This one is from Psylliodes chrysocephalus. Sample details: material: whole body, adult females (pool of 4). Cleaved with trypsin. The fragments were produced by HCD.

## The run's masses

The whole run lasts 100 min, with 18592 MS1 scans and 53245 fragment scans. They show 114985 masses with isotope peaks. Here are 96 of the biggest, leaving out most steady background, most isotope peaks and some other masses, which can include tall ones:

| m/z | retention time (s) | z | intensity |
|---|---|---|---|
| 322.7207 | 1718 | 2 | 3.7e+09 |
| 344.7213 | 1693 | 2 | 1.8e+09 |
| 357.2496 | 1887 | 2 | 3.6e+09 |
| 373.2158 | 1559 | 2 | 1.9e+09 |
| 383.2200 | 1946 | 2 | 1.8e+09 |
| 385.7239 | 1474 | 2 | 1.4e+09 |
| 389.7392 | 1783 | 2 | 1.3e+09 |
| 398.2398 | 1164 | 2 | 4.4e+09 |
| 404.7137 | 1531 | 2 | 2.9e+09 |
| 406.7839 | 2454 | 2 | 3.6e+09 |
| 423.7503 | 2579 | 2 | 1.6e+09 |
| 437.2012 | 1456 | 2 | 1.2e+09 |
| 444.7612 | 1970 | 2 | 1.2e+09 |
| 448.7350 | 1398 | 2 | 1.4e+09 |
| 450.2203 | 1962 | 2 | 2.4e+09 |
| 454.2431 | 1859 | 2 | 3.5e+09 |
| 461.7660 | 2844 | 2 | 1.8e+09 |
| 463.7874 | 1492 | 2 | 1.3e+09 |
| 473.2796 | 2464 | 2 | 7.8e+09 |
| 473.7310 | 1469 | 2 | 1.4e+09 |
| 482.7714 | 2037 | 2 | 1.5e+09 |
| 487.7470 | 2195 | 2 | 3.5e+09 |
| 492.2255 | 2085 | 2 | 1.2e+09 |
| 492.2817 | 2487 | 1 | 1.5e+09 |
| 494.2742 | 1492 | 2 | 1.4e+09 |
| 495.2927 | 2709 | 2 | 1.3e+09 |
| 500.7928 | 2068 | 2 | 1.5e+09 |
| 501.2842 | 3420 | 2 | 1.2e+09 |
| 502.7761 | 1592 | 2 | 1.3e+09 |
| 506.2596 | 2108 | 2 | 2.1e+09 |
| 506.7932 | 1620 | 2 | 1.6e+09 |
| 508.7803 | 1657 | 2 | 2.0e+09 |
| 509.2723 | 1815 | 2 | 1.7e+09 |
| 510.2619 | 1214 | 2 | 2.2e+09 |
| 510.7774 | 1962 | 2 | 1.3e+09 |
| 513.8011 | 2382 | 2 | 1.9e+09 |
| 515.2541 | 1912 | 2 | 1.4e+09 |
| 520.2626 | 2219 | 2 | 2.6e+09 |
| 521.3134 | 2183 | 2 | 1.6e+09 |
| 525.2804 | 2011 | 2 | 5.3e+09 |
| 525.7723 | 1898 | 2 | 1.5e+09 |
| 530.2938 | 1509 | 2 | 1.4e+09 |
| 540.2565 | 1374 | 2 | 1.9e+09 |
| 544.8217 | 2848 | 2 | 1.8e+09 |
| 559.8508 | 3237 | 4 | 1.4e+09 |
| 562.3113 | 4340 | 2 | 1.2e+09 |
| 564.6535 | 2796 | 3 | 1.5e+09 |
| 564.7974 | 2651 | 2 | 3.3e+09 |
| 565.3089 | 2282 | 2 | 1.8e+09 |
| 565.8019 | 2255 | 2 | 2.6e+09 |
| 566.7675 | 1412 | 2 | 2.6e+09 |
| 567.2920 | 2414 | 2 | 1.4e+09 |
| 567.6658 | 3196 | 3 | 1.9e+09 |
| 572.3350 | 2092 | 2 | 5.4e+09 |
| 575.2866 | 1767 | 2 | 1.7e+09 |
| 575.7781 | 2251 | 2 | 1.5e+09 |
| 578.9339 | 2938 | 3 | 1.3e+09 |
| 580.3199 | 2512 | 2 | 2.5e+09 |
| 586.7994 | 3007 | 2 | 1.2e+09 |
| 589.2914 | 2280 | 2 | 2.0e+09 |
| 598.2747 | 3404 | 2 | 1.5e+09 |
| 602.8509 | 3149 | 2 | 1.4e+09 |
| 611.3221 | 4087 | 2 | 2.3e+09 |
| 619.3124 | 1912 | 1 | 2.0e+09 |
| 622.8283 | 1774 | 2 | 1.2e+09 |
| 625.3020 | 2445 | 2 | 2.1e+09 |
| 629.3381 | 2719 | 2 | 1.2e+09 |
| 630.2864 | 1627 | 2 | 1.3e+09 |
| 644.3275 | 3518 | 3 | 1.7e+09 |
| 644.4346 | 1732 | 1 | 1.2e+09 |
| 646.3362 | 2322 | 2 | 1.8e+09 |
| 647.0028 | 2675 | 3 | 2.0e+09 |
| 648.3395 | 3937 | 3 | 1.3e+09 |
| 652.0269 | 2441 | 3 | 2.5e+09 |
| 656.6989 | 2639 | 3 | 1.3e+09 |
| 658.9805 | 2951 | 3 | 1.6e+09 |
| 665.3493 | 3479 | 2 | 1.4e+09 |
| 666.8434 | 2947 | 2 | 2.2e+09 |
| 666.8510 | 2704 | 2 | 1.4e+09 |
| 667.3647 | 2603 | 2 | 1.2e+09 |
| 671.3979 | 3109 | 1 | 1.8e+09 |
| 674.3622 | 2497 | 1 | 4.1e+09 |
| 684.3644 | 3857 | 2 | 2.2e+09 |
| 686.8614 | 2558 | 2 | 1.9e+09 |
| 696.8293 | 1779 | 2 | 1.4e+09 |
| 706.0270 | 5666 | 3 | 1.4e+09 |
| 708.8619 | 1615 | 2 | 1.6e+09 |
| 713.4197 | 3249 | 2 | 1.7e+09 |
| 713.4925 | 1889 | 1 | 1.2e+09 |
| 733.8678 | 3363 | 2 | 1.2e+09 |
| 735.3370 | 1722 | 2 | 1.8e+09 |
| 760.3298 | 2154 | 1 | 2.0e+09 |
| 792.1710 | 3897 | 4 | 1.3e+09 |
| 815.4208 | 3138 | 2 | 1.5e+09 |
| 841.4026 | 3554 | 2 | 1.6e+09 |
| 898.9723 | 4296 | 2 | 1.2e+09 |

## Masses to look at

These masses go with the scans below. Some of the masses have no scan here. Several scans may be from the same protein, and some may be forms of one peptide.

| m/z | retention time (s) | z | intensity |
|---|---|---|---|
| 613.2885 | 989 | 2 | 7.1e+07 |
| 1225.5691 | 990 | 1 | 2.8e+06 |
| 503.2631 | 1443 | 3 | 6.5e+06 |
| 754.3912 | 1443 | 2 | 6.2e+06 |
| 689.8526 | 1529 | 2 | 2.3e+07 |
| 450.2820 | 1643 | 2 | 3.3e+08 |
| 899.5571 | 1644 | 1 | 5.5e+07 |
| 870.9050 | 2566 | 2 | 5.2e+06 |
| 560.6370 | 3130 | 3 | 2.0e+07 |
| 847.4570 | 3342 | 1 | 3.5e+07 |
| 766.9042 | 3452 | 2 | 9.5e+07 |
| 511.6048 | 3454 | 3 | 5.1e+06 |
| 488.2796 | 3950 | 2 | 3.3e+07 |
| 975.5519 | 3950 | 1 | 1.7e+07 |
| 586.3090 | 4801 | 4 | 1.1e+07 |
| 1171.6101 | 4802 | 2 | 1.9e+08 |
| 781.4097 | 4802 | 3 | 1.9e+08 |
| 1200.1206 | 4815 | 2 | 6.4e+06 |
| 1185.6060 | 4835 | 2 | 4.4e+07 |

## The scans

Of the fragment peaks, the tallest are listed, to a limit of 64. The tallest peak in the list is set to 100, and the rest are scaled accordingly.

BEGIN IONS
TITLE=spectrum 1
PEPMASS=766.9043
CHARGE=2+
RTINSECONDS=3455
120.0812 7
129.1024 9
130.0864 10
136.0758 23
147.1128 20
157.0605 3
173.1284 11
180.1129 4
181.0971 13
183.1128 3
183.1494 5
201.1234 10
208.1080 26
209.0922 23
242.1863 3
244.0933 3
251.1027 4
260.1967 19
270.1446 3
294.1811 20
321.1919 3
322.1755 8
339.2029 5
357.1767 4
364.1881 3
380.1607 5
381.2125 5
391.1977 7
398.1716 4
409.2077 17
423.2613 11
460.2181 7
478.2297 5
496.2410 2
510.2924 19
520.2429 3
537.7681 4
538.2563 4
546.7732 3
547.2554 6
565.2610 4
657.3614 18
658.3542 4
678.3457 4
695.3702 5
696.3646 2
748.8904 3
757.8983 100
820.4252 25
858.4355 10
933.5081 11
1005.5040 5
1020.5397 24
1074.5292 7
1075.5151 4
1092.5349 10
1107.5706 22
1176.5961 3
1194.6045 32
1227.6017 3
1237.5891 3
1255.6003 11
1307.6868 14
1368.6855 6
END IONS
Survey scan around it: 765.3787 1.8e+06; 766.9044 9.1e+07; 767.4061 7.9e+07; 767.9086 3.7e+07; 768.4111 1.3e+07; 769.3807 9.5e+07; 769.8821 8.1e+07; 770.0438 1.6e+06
Assignments: 120.0812 -> imm. F | 129.1024 -> y1-H2O | 130.0864 -> y1-NH3 | 136.0758 -> imm. Y | 147.1128 -> y1 | 173.1284 -> internal-IS-CO | 183.1128 -> internal-IS-H2O | 201.1234 -> internal-IS | 208.1080 -> b2-H2O | 209.0922 -> b2-NH3 | 242.1863 -> y2-H2O | 251.1027 -> internal-SY | 260.1967 -> y2 | 321.1919 -> b3-H2O | 322.1755 -> b3-NH3 | 339.2029 -> b3 | 364.1881 -> internal-SLY | 380.1607 -> internal-YFS-H2O | 398.1716 -> internal-YFS | 409.2077 -> b4-NH3 | 423.2613 -> y3 | 496.2410 -> b5-NH3 | 510.2924 -> y4 | 657.3614 -> y5 | 695.3702 -> b7-H2O | 757.8983 -> precursor-H2O^2 | 820.4252 -> y6 | 858.4355 -> b8-H2O | 933.5081 -> y7 | 1005.5040 -> b9-H2O | 1020.5397 -> y8 | 1092.5349 -> b10-H2O | 1107.5706 -> y9 | 1176.5961 -> y10-H2O | 1194.6045 -> y10 | 1255.6003 -> b11-H2O | 1307.6868 -> y11 | 1368.6855 -> b12-H2O
Peptide: QPISSSLYFSYLK
Probability: 0.99
From: Apolipophorin (PSYICH_LOCUS3168, A0A9P0CET2)

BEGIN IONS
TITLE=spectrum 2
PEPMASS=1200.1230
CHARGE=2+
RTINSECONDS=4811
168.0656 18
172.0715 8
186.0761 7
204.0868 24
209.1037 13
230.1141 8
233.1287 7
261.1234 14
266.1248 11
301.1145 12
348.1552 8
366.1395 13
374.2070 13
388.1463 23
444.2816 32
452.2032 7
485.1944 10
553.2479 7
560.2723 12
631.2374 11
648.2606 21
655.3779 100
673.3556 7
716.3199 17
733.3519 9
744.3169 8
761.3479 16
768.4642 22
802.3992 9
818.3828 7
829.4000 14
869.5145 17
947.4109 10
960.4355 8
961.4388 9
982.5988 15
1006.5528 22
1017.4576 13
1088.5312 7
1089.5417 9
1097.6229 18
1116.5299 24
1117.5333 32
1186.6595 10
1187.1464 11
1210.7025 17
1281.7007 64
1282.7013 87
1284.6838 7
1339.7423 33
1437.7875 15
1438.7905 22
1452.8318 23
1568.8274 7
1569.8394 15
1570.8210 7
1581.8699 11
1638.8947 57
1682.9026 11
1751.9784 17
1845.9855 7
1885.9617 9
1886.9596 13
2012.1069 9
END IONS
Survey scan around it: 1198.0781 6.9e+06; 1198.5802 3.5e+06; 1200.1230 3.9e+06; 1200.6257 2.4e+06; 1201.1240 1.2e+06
Assignments: 172.0715 -> b2 | 233.1287 -> internal-PY-CO | 261.1234 -> internal-PY | 301.1145 -> b3 | 348.1552 -> internal-SPY | 374.2070 -> internal-PYL | 388.1463 -> b4 | 444.2816 -> y4 | 485.1944 -> b5 | 560.2723 -> internal-PYLGE | 648.2606 -> b6 | 655.3779 -> y6 | 673.3556 -> internal-PYLGEI | 733.3519 -> a7 | 761.3479 -> b7 | 768.4642 -> y7 | 869.5145 -> y8 | 947.4109 -> b9 | 982.5988 -> y9 | 1006.5528 -> y18^2 | 1097.6229 -> y10 | 1210.7025 -> y11 | 1339.7423 -> y12 | 1452.8318 -> y13 | 1581.8699 -> y14 | 1638.8947 -> y15 | 1751.9784 -> y16 | 2012.1069 -> y18
Peptide: (cam)-GGESPYLGEIELDLTLPNPSLK
Probability: 0.70
Other possibilities: none of these (0.30)
From: Apolipophorin (PSYICH_LOCUS3168, A0A9P0CET2), if the peptide is right

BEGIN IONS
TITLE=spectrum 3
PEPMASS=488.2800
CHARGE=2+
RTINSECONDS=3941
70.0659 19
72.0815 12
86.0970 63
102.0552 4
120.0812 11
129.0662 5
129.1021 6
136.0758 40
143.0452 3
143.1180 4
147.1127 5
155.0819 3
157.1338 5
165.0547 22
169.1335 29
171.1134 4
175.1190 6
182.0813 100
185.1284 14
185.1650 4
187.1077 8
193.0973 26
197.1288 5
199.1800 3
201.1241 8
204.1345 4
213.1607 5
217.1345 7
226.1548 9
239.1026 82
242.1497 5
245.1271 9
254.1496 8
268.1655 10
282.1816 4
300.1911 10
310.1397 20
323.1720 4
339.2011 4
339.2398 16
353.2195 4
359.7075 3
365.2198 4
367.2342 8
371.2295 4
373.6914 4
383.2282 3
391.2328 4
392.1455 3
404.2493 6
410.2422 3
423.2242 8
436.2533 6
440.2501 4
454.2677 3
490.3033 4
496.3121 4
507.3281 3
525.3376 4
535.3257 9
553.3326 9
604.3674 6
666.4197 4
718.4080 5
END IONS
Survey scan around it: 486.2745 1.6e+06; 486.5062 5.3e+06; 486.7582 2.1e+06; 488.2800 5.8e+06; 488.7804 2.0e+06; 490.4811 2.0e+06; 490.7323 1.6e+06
Assignments: 70.0659 -> imm. P | 72.0815 -> imm. V | 86.0970 -> imm. L/I | 129.0662 -> internal-AG | 136.0758 -> imm. Y | 143.1180 -> a2 | 155.0819 -> internal-GP | 157.1338 -> internal-IA-CO | 169.1335 -> internal-PV-CO | 171.1134 -> b2 | 182.0813 -> y1 | 185.1284 -> internal-IA | 185.1650 -> internal-VI-CO | 187.1077 -> internal-VS | 197.1288 -> internal-PV | 213.1607 -> internal-VI | 239.1026 -> y2 | 242.1497 -> internal-IAG | 254.1496 -> internal-GPV | 268.1655 -> b3 | 282.1816 -> internal-SVI-H2O | 300.1911 -> internal-SVI | 310.1397 -> y3 | 339.2398 -> a4 | 367.2342 -> b4 | 371.2295 -> internal-SVIA | 383.2282 -> internal-PVSV | 423.2242 -> y4 | 436.2533 -> b5-H2O | 454.2677 -> b5 | 496.3121 -> internal-PVSVI | 525.3376 -> a6 | 535.3257 -> b6-H2O | 553.3326 -> b6 | 666.4197 -> b7
Peptide: LGPVSVIAGY
Probability: 0.99
From: Apolipophorin (PSYICH_LOCUS3168, A0A9P0CET2)

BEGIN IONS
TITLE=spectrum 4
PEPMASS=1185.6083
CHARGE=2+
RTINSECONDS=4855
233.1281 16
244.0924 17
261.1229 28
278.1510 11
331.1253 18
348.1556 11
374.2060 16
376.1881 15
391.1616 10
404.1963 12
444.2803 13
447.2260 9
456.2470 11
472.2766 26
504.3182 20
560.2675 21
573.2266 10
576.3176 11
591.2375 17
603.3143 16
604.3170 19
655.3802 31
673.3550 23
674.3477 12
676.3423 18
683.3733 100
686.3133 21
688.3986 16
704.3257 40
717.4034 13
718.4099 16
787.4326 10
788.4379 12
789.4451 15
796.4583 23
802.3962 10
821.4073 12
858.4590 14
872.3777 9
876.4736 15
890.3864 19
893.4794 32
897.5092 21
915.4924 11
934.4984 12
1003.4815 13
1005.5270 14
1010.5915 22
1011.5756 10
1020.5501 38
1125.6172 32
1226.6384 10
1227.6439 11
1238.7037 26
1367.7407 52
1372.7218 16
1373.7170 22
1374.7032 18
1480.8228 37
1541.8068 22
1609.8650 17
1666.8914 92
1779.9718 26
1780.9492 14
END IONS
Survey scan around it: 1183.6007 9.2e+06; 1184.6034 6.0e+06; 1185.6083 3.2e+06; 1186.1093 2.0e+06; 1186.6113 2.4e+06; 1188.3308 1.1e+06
Assignments: 233.1281 -> internal-PY-CO | 244.0924 -> b3 | 261.1229 -> internal-PY | 331.1253 -> b4 | 348.1556 -> internal-SPY | 374.2060 -> internal-PYL | 472.2766 -> y4 | 573.2266 -> b6-H2O | 591.2375 -> b6 | 673.3550 -> internal-PYLGEI | 683.3733 -> y6 | 686.3133 -> b7-H2O | 704.3257 -> b7 | 796.4583 -> y7 | 872.3777 -> b9-H2O | 890.3864 -> b9 | 897.5092 -> y8 | 1003.4815 -> b10 | 1010.5915 -> y9 | 1020.5501 -> y18^2 | 1125.6172 -> y10 | 1238.7037 -> y11 | 1367.7407 -> y12 | 1480.8228 -> y13 | 1609.8650 -> y14 | 1666.8914 -> y15 | 1779.9718 -> y16
Peptide: GGESPYLGEIELDLTLPNPS(fo)LK
Probability: 0.85
Other possibilities: none of these (0.15)
From: Apolipophorin (PSYICH_LOCUS3168, A0A9P0CET2)

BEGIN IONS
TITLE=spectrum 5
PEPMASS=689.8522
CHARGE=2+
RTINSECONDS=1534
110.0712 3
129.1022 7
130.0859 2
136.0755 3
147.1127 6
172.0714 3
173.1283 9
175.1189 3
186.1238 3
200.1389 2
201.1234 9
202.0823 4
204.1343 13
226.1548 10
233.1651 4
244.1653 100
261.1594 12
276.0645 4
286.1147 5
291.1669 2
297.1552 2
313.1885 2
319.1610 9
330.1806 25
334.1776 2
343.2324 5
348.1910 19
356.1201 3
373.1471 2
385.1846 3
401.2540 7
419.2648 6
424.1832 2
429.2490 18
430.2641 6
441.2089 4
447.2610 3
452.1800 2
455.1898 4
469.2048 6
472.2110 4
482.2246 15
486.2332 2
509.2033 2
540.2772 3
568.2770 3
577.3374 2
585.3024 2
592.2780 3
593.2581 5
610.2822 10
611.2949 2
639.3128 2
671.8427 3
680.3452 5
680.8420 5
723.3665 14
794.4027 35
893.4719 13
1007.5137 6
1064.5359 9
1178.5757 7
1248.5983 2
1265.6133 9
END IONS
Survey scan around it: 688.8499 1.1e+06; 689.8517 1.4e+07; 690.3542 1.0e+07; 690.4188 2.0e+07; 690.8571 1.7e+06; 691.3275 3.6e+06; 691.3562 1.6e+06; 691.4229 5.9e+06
Assignments: 129.1022 -> y1-H2O | 130.0859 -> y1-NH3 | 136.0755 -> imm. Y | 147.1127 -> y1 | 172.0714 -> internal-NG | 173.1283 -> a2 | 186.1238 -> y2-H2O | 201.1234 -> b2 | 202.0823 -> internal-SN | 204.1343 -> y2 | 286.1147 -> internal-NGN | 297.1552 -> b3-H2O | 313.1885 -> internal-ALQ | 319.1610 -> y3 | 373.1471 -> internal-SNGN | 385.1846 -> internal-NGNV | 469.2048 -> b5-NH3 | 482.2246 -> y4 | 486.2332 -> b5 | 568.2770 -> b6-NH3 | 585.3024 -> b6 | 592.2780 -> y5-H2O | 593.2581 -> y5-NH3 | 610.2822 -> y5 | 639.3128 -> b7-NH3 | 680.8420 -> precursor-H2O^2 | 723.3665 -> y6 | 794.4027 -> y7 | 893.4719 -> y8 | 1007.5137 -> y9 | 1064.5359 -> y10 | 1178.5757 -> y11 | 1265.6133 -> y12
Peptide: ISNGNVALQYDGK
Probability: 0.99
From: Apolipophorin (PSYICH_LOCUS3168, A0A9P0CET2)

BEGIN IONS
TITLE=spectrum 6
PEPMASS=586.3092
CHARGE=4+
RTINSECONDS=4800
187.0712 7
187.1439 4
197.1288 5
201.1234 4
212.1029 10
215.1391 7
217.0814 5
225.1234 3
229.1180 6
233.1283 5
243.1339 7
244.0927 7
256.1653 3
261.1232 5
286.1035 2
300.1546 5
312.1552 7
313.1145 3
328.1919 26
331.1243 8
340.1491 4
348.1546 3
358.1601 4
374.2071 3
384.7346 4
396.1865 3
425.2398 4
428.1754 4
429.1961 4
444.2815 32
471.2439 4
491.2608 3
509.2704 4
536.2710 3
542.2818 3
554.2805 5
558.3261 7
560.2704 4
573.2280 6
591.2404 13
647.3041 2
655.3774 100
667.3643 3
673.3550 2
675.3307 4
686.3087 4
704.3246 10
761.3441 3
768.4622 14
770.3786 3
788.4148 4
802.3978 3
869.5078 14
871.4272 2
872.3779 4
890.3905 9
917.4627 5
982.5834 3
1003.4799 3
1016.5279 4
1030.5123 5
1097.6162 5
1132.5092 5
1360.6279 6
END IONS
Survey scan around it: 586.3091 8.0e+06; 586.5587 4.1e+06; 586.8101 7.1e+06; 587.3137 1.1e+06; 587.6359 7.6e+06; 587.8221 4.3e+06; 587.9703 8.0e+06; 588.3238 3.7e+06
Compared with scan 4, the neutral mass is about 27.99 Da lighter. Shared peaks include scan 4's b3, b4, b6, b7, b9 and b10. Moved by the same mass: scan 4's y4 to 444.2815, y6 to 655.3774, y7 to 768.4622, y8 to 869.5078, y9 to 982.5834.
Assignments: 187.0712 -> internal-GE | 187.1439 -> internal-LT-CO | 197.1288 -> internal-LT-H2O | 201.1234 -> internal-SL | 212.1029 -> internal-PN | 215.1391 -> internal-LT | 217.0814 -> internal-ES | 225.1234 -> internal-EI-H2O | 229.1180 -> internal-LD | 233.1283 -> internal-PY-CO | 243.1339 -> internal-EI | 244.0927 -> b3 | 261.1232 -> internal-PY | 300.1546 -> internal-LGE | 313.1145 -> b4-H2O | 328.1919 -> y6^2 | 331.1243 -> b4 | 340.1491 -> internal-ELD-H2O | 348.1546 -> internal-SPY | 358.1601 -> internal-ELD | 374.2071 -> internal-PYL | 384.7346 -> y7^2 | 396.1865 -> internal-PNPS | 428.1754 -> b5 | 429.1961 -> internal-GEIE | 444.2815 -> y4 | 471.2439 -> internal-IELD | 509.2704 -> internal-PNPSL | 558.3261 -> y5 | 560.2704 -> internal-PYLGE | 573.2280 -> b6-H2O | 591.2404 -> b6 | 655.3774 -> y6 | 673.3550 -> internal-PYLGEI | 686.3087 -> b7-H2O | 704.3246 -> b7 | 761.3441 -> b8 | 768.4622 -> y7 | 869.5078 -> y8 | 872.3779 -> b9-H2O | 890.3905 -> b9 | 982.5834 -> y9 | 1003.4799 -> b10 | 1097.6162 -> y10 | 1132.5092 -> b11 | 1360.6279 -> b13
Peptide: GGESPYLGEIELDLTLPNPSLK
Probability: 0.99
From: Apolipophorin (PSYICH_LOCUS3168, A0A9P0CET2)

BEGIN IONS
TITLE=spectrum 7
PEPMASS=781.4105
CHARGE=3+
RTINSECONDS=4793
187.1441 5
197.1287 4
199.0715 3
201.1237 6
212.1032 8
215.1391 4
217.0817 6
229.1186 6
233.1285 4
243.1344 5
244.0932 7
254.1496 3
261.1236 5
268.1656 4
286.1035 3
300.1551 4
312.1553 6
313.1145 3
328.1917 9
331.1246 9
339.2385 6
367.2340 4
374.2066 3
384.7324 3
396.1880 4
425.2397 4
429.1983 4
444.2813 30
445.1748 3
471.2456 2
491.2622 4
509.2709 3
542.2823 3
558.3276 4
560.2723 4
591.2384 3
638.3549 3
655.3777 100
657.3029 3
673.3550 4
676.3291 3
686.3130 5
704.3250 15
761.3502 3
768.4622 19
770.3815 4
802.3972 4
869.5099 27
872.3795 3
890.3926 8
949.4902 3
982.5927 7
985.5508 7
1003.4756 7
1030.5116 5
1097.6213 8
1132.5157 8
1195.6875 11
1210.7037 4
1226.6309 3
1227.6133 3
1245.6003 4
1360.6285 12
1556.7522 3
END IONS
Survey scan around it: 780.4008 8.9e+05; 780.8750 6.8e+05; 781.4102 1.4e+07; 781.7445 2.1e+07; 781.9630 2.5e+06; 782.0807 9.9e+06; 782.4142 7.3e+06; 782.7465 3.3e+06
The same neutral mass as scan 6, at another charge and at about the same time. Shared peaks include scan 6's y5, y6, y6^2, y7, y7^2, y8, y9 and y10.
Assignments: 187.1441 -> internal-LT-CO | 197.1287 -> internal-LT-H2O | 199.0715 -> internal-ES-H2O | 201.1237 -> internal-SL | 212.1032 -> internal-PN | 215.1391 -> internal-LT | 217.0817 -> internal-ES | 229.1186 -> internal-LD | 233.1285 -> internal-PY-CO | 243.1344 -> internal-EI | 244.0932 -> b3 | 261.1236 -> internal-PY | 300.1551 -> internal-LGE | 313.1145 -> b4-H2O | 328.1917 -> y6^2 | 331.1246 -> b4 | 374.2066 -> internal-PYL | 384.7324 -> y7^2 | 396.1880 -> internal-PNPS | 429.1983 -> internal-GEIE | 444.2813 -> y4 | 471.2456 -> internal-IELD | 509.2709 -> internal-PNPSL | 558.3276 -> y5 | 560.2723 -> internal-PYLGE | 591.2384 -> b6 | 638.3549 -> y6-NH3 | 655.3777 -> y6 | 673.3550 -> internal-PYLGEI | 676.3291 -> a7 | 686.3130 -> b7-H2O | 704.3250 -> b7 | 761.3502 -> b8 | 768.4622 -> y7 | 869.5099 -> y8 | 872.3795 -> b9-H2O | 890.3926 -> b9 | 982.5927 -> y9 | 1003.4756 -> b10 | 1097.6213 -> y10 | 1132.5157 -> b11 | 1210.7037 -> y11 | 1245.6003 -> b12 | 1360.6285 -> b13 | 1556.7522 -> b15-H2O
Peptide: GGESPYLGEIELDLTLPNPSLK
Probability: 0.99
From: Apolipophorin (PSYICH_LOCUS3168, A0A9P0CET2)

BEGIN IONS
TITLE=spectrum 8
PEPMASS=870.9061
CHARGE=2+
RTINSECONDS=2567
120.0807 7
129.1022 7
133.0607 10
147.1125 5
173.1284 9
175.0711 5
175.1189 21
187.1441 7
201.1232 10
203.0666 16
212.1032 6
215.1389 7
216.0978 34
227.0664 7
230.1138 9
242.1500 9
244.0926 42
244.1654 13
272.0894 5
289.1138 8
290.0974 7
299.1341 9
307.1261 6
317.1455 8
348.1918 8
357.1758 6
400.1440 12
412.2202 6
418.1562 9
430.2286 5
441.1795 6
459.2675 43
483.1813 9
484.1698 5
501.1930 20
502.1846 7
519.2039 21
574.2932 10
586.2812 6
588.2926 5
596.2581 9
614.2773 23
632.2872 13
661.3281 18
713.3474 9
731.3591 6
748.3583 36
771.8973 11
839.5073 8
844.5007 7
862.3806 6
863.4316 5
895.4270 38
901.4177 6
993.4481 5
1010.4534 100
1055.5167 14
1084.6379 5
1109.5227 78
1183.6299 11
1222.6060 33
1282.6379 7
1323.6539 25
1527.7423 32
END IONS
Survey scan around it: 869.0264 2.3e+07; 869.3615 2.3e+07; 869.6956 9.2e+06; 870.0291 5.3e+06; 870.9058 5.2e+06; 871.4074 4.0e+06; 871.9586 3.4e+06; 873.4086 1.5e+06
Assignments: 120.0807 -> imm. F | 175.0711 -> a2 | 175.1189 -> y1 | 187.1441 -> internal-TL-CO | 203.0666 -> b2 | 212.1032 -> internal-QT-H2O | 215.1389 -> internal-TL | 216.0978 -> internal-SQ | 230.1138 -> internal-QT | 272.0894 -> b3-H2O | 290.0974 -> b3 | 299.1341 -> internal-SQT-H2O | 317.1455 -> internal-SQT | 400.1440 -> b4-H2O | 418.1562 -> b4 | 430.2286 -> internal-SQTL | 459.2675 -> y4 | 501.1930 -> b5-H2O | 519.2039 -> b5 | 574.2932 -> y5 | 614.2773 -> b6-H2O | 632.2872 -> b6 | 661.3281 -> y6 | 713.3474 -> b7-H2O | 731.3591 -> b7 | 748.3583 -> y7 | 895.4270 -> y8 | 993.4481 -> b9 | 1010.4534 -> y9 | 1109.5227 -> y10 | 1222.6060 -> y11 | 1323.6539 -> y12
Peptide: SDSQTLVDFSSDGQVR
Probability: 0.99
From: Apolipophorin (PSYICH_LOCUS3168, A0A9P0CET2)

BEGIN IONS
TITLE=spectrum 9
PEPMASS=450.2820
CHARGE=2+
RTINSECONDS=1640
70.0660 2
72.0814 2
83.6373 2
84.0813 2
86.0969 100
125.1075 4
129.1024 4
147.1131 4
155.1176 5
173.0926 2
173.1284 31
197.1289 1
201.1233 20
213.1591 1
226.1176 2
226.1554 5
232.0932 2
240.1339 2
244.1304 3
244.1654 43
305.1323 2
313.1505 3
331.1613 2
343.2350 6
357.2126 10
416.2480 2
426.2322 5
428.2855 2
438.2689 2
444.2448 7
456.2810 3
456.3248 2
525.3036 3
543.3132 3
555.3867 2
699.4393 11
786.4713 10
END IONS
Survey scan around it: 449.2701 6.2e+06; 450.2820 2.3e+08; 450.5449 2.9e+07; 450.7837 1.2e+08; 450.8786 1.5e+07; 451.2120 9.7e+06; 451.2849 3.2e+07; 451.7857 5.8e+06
Assignments: 70.0660 -> imm. P | 72.0814 -> imm. V | 84.0813 -> imm. K-NH3 | 86.0969 -> imm. L/I | 129.1024 -> y1-H2O | 147.1131 -> y1 | 173.1284 -> a2 | 197.1289 -> internal-VP | 201.1233 -> b2 | 213.1591 -> internal-VL | 226.1176 -> internal-GSV-H2O | 226.1554 -> y2-H2O | 232.0932 -> internal-SGS | 240.1339 -> b3-H2O | 244.1304 -> internal-GSV | 244.1654 -> y2 | 331.1613 -> internal-SGSV | 343.2350 -> y3 | 357.2126 -> internal-GSVL | 416.2480 -> a5 | 426.2322 -> b5-H2O | 444.2448 -> b5 | 555.3867 -> y5 | 699.4393 -> y7 | 786.4713 -> y8
Peptide: LSGSVLVPK
Probability: 0.99
From: Apolipophorin (PSYICH_LOCUS3168, A0A9P0CET2)

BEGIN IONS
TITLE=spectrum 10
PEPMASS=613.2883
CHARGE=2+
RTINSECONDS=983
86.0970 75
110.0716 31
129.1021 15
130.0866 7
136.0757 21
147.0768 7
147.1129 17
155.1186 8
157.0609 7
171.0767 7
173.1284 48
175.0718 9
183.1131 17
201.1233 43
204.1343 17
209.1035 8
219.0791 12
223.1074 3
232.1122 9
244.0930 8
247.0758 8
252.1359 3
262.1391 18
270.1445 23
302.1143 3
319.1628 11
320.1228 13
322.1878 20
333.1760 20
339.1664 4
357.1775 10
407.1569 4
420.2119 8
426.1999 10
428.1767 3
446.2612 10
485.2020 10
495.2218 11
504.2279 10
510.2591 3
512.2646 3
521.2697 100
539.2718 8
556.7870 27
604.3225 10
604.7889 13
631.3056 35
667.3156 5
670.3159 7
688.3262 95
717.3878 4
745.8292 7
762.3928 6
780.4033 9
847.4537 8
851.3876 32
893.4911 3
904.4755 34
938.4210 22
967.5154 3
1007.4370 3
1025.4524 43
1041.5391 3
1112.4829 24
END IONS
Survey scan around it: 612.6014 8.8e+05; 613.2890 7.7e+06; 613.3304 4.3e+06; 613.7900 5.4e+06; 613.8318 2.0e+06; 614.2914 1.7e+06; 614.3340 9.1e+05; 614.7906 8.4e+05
Assignments: 86.0970 -> imm. L/I | 129.1021 -> y1-H2O | 130.0866 -> y1-NH3 | 136.0757 -> imm. Y | 147.0768 -> internal-SS-CO | 147.1129 -> y1 | 157.0609 -> internal-SS-H2O | 173.1284 -> a2 | 175.0718 -> internal-SS | 183.1131 -> b2-H2O | 201.1233 -> b2 | 204.1343 -> y2 | 270.1445 -> b3-H2O | 319.1628 -> y3 | 357.1775 -> b4-H2O | 420.2119 -> y4 | 426.1999 -> y8^2 | 428.1767 -> internal-PNTD | 485.2020 -> internal-PNTDG | 504.2279 -> y10-H2O^2 | 631.3056 -> y6 | 670.3159 -> y7-H2O | 688.3262 -> y7 | 851.3876 -> y8 | 938.4210 -> y9 | 1007.4370 -> y10-H2O | 1025.4524 -> y10 | 1112.4829 -> y11
Peptide: LSSSYGPNTDGK
Probability: 0.99
From: Apolipophorin (PSYICH_LOCUS3168, A0A9P0CET2)

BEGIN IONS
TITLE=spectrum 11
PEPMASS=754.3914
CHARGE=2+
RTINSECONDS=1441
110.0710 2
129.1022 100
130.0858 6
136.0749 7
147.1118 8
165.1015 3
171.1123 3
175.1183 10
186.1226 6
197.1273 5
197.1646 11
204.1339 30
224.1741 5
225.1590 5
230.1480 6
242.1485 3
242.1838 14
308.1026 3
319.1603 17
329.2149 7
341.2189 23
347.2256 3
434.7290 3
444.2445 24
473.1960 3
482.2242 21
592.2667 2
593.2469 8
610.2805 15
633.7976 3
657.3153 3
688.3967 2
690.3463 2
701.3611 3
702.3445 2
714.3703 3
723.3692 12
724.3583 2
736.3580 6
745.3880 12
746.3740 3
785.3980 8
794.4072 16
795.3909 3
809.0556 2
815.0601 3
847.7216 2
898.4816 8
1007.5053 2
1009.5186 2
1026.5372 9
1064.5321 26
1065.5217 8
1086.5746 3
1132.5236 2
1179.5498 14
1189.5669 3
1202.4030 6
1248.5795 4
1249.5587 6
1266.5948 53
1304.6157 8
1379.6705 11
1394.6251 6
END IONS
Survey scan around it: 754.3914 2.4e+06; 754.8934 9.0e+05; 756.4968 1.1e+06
Against scan 5, this peptide measures about 129.08 Da heavier. Shared peaks include that scan's y2, y3, y4, y5, y6, y7, y9 and y10. Moved by the same mass: scan 5's b6 to 714.3703 (b7 here).
Assignments: 129.1022 -> y1-H2O | 130.0858 -> y1-NH3 | 136.0749 -> imm. Y | 147.1118 -> y1 | 171.1123 -> internal-VA | 186.1226 -> y2-H2O | 204.1339 -> y2 | 224.1741 -> b2-H2O | 225.1590 -> b2-NH3 | 242.1485 -> internal-LQ | 242.1838 -> b2 | 319.1603 -> y3 | 329.2149 -> b3 | 444.2445 -> b4 | 482.2242 -> y4 | 592.2667 -> y5-H2O | 593.2469 -> y5-NH3 | 610.2805 -> y5 | 633.7976 -> y12^2 | 690.3463 -> y13^2 | 714.3703 -> b7 | 723.3692 -> y6 | 745.3880 -> precursor-H2O^2 | 794.4072 -> y7 | 898.4816 -> b9 | 1007.5053 -> y9 | 1009.5186 -> b10-NH3 | 1064.5321 -> y10 | 1179.5498 -> y11 | 1248.5795 -> y12-H2O | 1249.5587 -> y12-NH3 | 1266.5948 -> y12 | 1379.6705 -> y13
Peptide: KISN(deam)GNVALQYDGK
Probability: 0.99
From: Apolipophorin (PSYICH_LOCUS3168, A0A9P0CET2)

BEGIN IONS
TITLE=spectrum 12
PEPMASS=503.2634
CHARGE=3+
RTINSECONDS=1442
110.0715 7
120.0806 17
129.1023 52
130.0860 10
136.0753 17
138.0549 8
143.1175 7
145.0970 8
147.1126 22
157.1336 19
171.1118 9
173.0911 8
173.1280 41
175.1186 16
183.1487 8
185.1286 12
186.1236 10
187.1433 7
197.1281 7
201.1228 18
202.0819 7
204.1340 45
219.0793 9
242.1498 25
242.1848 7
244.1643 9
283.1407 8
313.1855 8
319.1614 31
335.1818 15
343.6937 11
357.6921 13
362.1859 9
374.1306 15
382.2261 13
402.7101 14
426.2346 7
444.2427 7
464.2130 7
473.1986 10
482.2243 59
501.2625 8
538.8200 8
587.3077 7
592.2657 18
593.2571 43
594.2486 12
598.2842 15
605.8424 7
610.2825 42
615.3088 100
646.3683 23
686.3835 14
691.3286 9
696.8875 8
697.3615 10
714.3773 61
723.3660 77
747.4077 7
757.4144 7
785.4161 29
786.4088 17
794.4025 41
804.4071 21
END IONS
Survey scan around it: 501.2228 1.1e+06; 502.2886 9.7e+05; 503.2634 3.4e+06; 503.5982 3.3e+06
Same neutral mass as scan 11, in a different charge state and at about the same time. Recurring here: scan 11's b7, y1, y2, y3, y4, y5, y6 and y7.
Assignments: 129.1023 -> y1-H2O | 130.0860 -> y1-NH3 | 136.0753 -> imm. Y | 143.1175 -> internal-VA-CO | 147.1126 -> y1 | 157.1336 -> internal-AL-CO | 171.1118 -> internal-VA | 173.1280 -> internal-IS-CO | 185.1286 -> internal-AL | 186.1236 -> y2-H2O | 201.1228 -> internal-IS | 204.1340 -> y2 | 242.1498 -> internal-LQ | 242.1848 -> b2 | 313.1855 -> internal-ALQ | 319.1614 -> y3 | 357.6921 -> b7^2 | 362.1859 -> y6^2 | 374.1306 -> internal-SN(deam)GN | 426.2346 -> b4-H2O | 444.2427 -> b4 | 464.2130 -> y4-H2O | 482.2243 -> y4 | 501.2625 -> b5 | 592.2657 -> y5-H2O | 593.2571 -> y5-NH3 | 598.2842 -> b6-NH3 | 610.2825 -> y5 | 615.3088 -> b6 | 686.3835 -> a7 | 714.3773 -> b7 | 723.3660 -> y6 | 757.4144 -> a8 | 785.4161 -> b8 | 794.4025 -> y7
Peptide: KISN(deam)GNVALQYDGK
Probability: 0.98
From: Apolipophorin (PSYICH_LOCUS3168, A0A9P0CET2)

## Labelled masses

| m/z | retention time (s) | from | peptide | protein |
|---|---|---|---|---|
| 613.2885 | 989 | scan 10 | LSSSYGPNTDGK | Apolipophorin (A0A9P0CET2) |
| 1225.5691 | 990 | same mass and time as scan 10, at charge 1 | LSSSYGPNTDGK | Apolipophorin (A0A9P0CET2) |
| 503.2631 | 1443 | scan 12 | KISN(deam)GNVALQYDGK | Apolipophorin (A0A9P0CET2) |
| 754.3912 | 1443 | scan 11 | KISN(deam)GNVALQYDGK | Apolipophorin (A0A9P0CET2) |
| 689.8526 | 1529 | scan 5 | ISNGNVALQYDGK | Apolipophorin (A0A9P0CET2) |
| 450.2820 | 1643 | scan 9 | LSGSVLVPK | Apolipophorin (A0A9P0CET2) |
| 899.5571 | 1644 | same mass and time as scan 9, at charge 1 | LSGSVLVPK | Apolipophorin (A0A9P0CET2) |
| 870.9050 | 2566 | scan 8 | SDSQTLVDFSSDGQVR | Apolipophorin (A0A9P0CET2) |
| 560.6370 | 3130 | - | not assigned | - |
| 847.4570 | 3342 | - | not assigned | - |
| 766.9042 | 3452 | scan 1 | QPISSSLYFSYLK | Apolipophorin (A0A9P0CET2) |
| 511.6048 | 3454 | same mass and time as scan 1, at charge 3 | QPISSSLYFSYLK | Apolipophorin (A0A9P0CET2) |
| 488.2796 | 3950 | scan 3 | LGPVSVIAGY | Apolipophorin (A0A9P0CET2) |
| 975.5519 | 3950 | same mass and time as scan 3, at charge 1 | LGPVSVIAGY | Apolipophorin (A0A9P0CET2) |
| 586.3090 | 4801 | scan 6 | GGESPYLGEIELDLTLPNPSLK | Apolipophorin (A0A9P0CET2) |
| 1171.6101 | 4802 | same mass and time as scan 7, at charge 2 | GGESPYLGEIELDLTLPNPSLK | Apolipophorin (A0A9P0CET2) |
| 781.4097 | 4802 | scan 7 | GGESPYLGEIELDLTLPNPSLK | Apolipophorin (A0A9P0CET2) |
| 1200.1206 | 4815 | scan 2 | (cam)-GGESPYLGEIELDLTLPNPSLK (uncertain) | Apolipophorin (A0A9P0CET2), if the peptide is right |
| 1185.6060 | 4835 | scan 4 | GGESPYLGEIELDLTLPNPS(fo)LK | Apolipophorin (A0A9P0CET2) |

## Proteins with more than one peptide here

- Scans 1, 3, 4, 5, 6, 7, 8, 9, 10, 11 and 12: 8 peptides of Apolipophorin (PSYICH_LOCUS3168, A0A9P0CET2). These scans cover residues 1641-1653, 1660-1671, 1680-1701, 1707-1715, 1733-1748, 1765-1774 and 1783-1796 of its 3356 residues. Scan 2 may belong here too.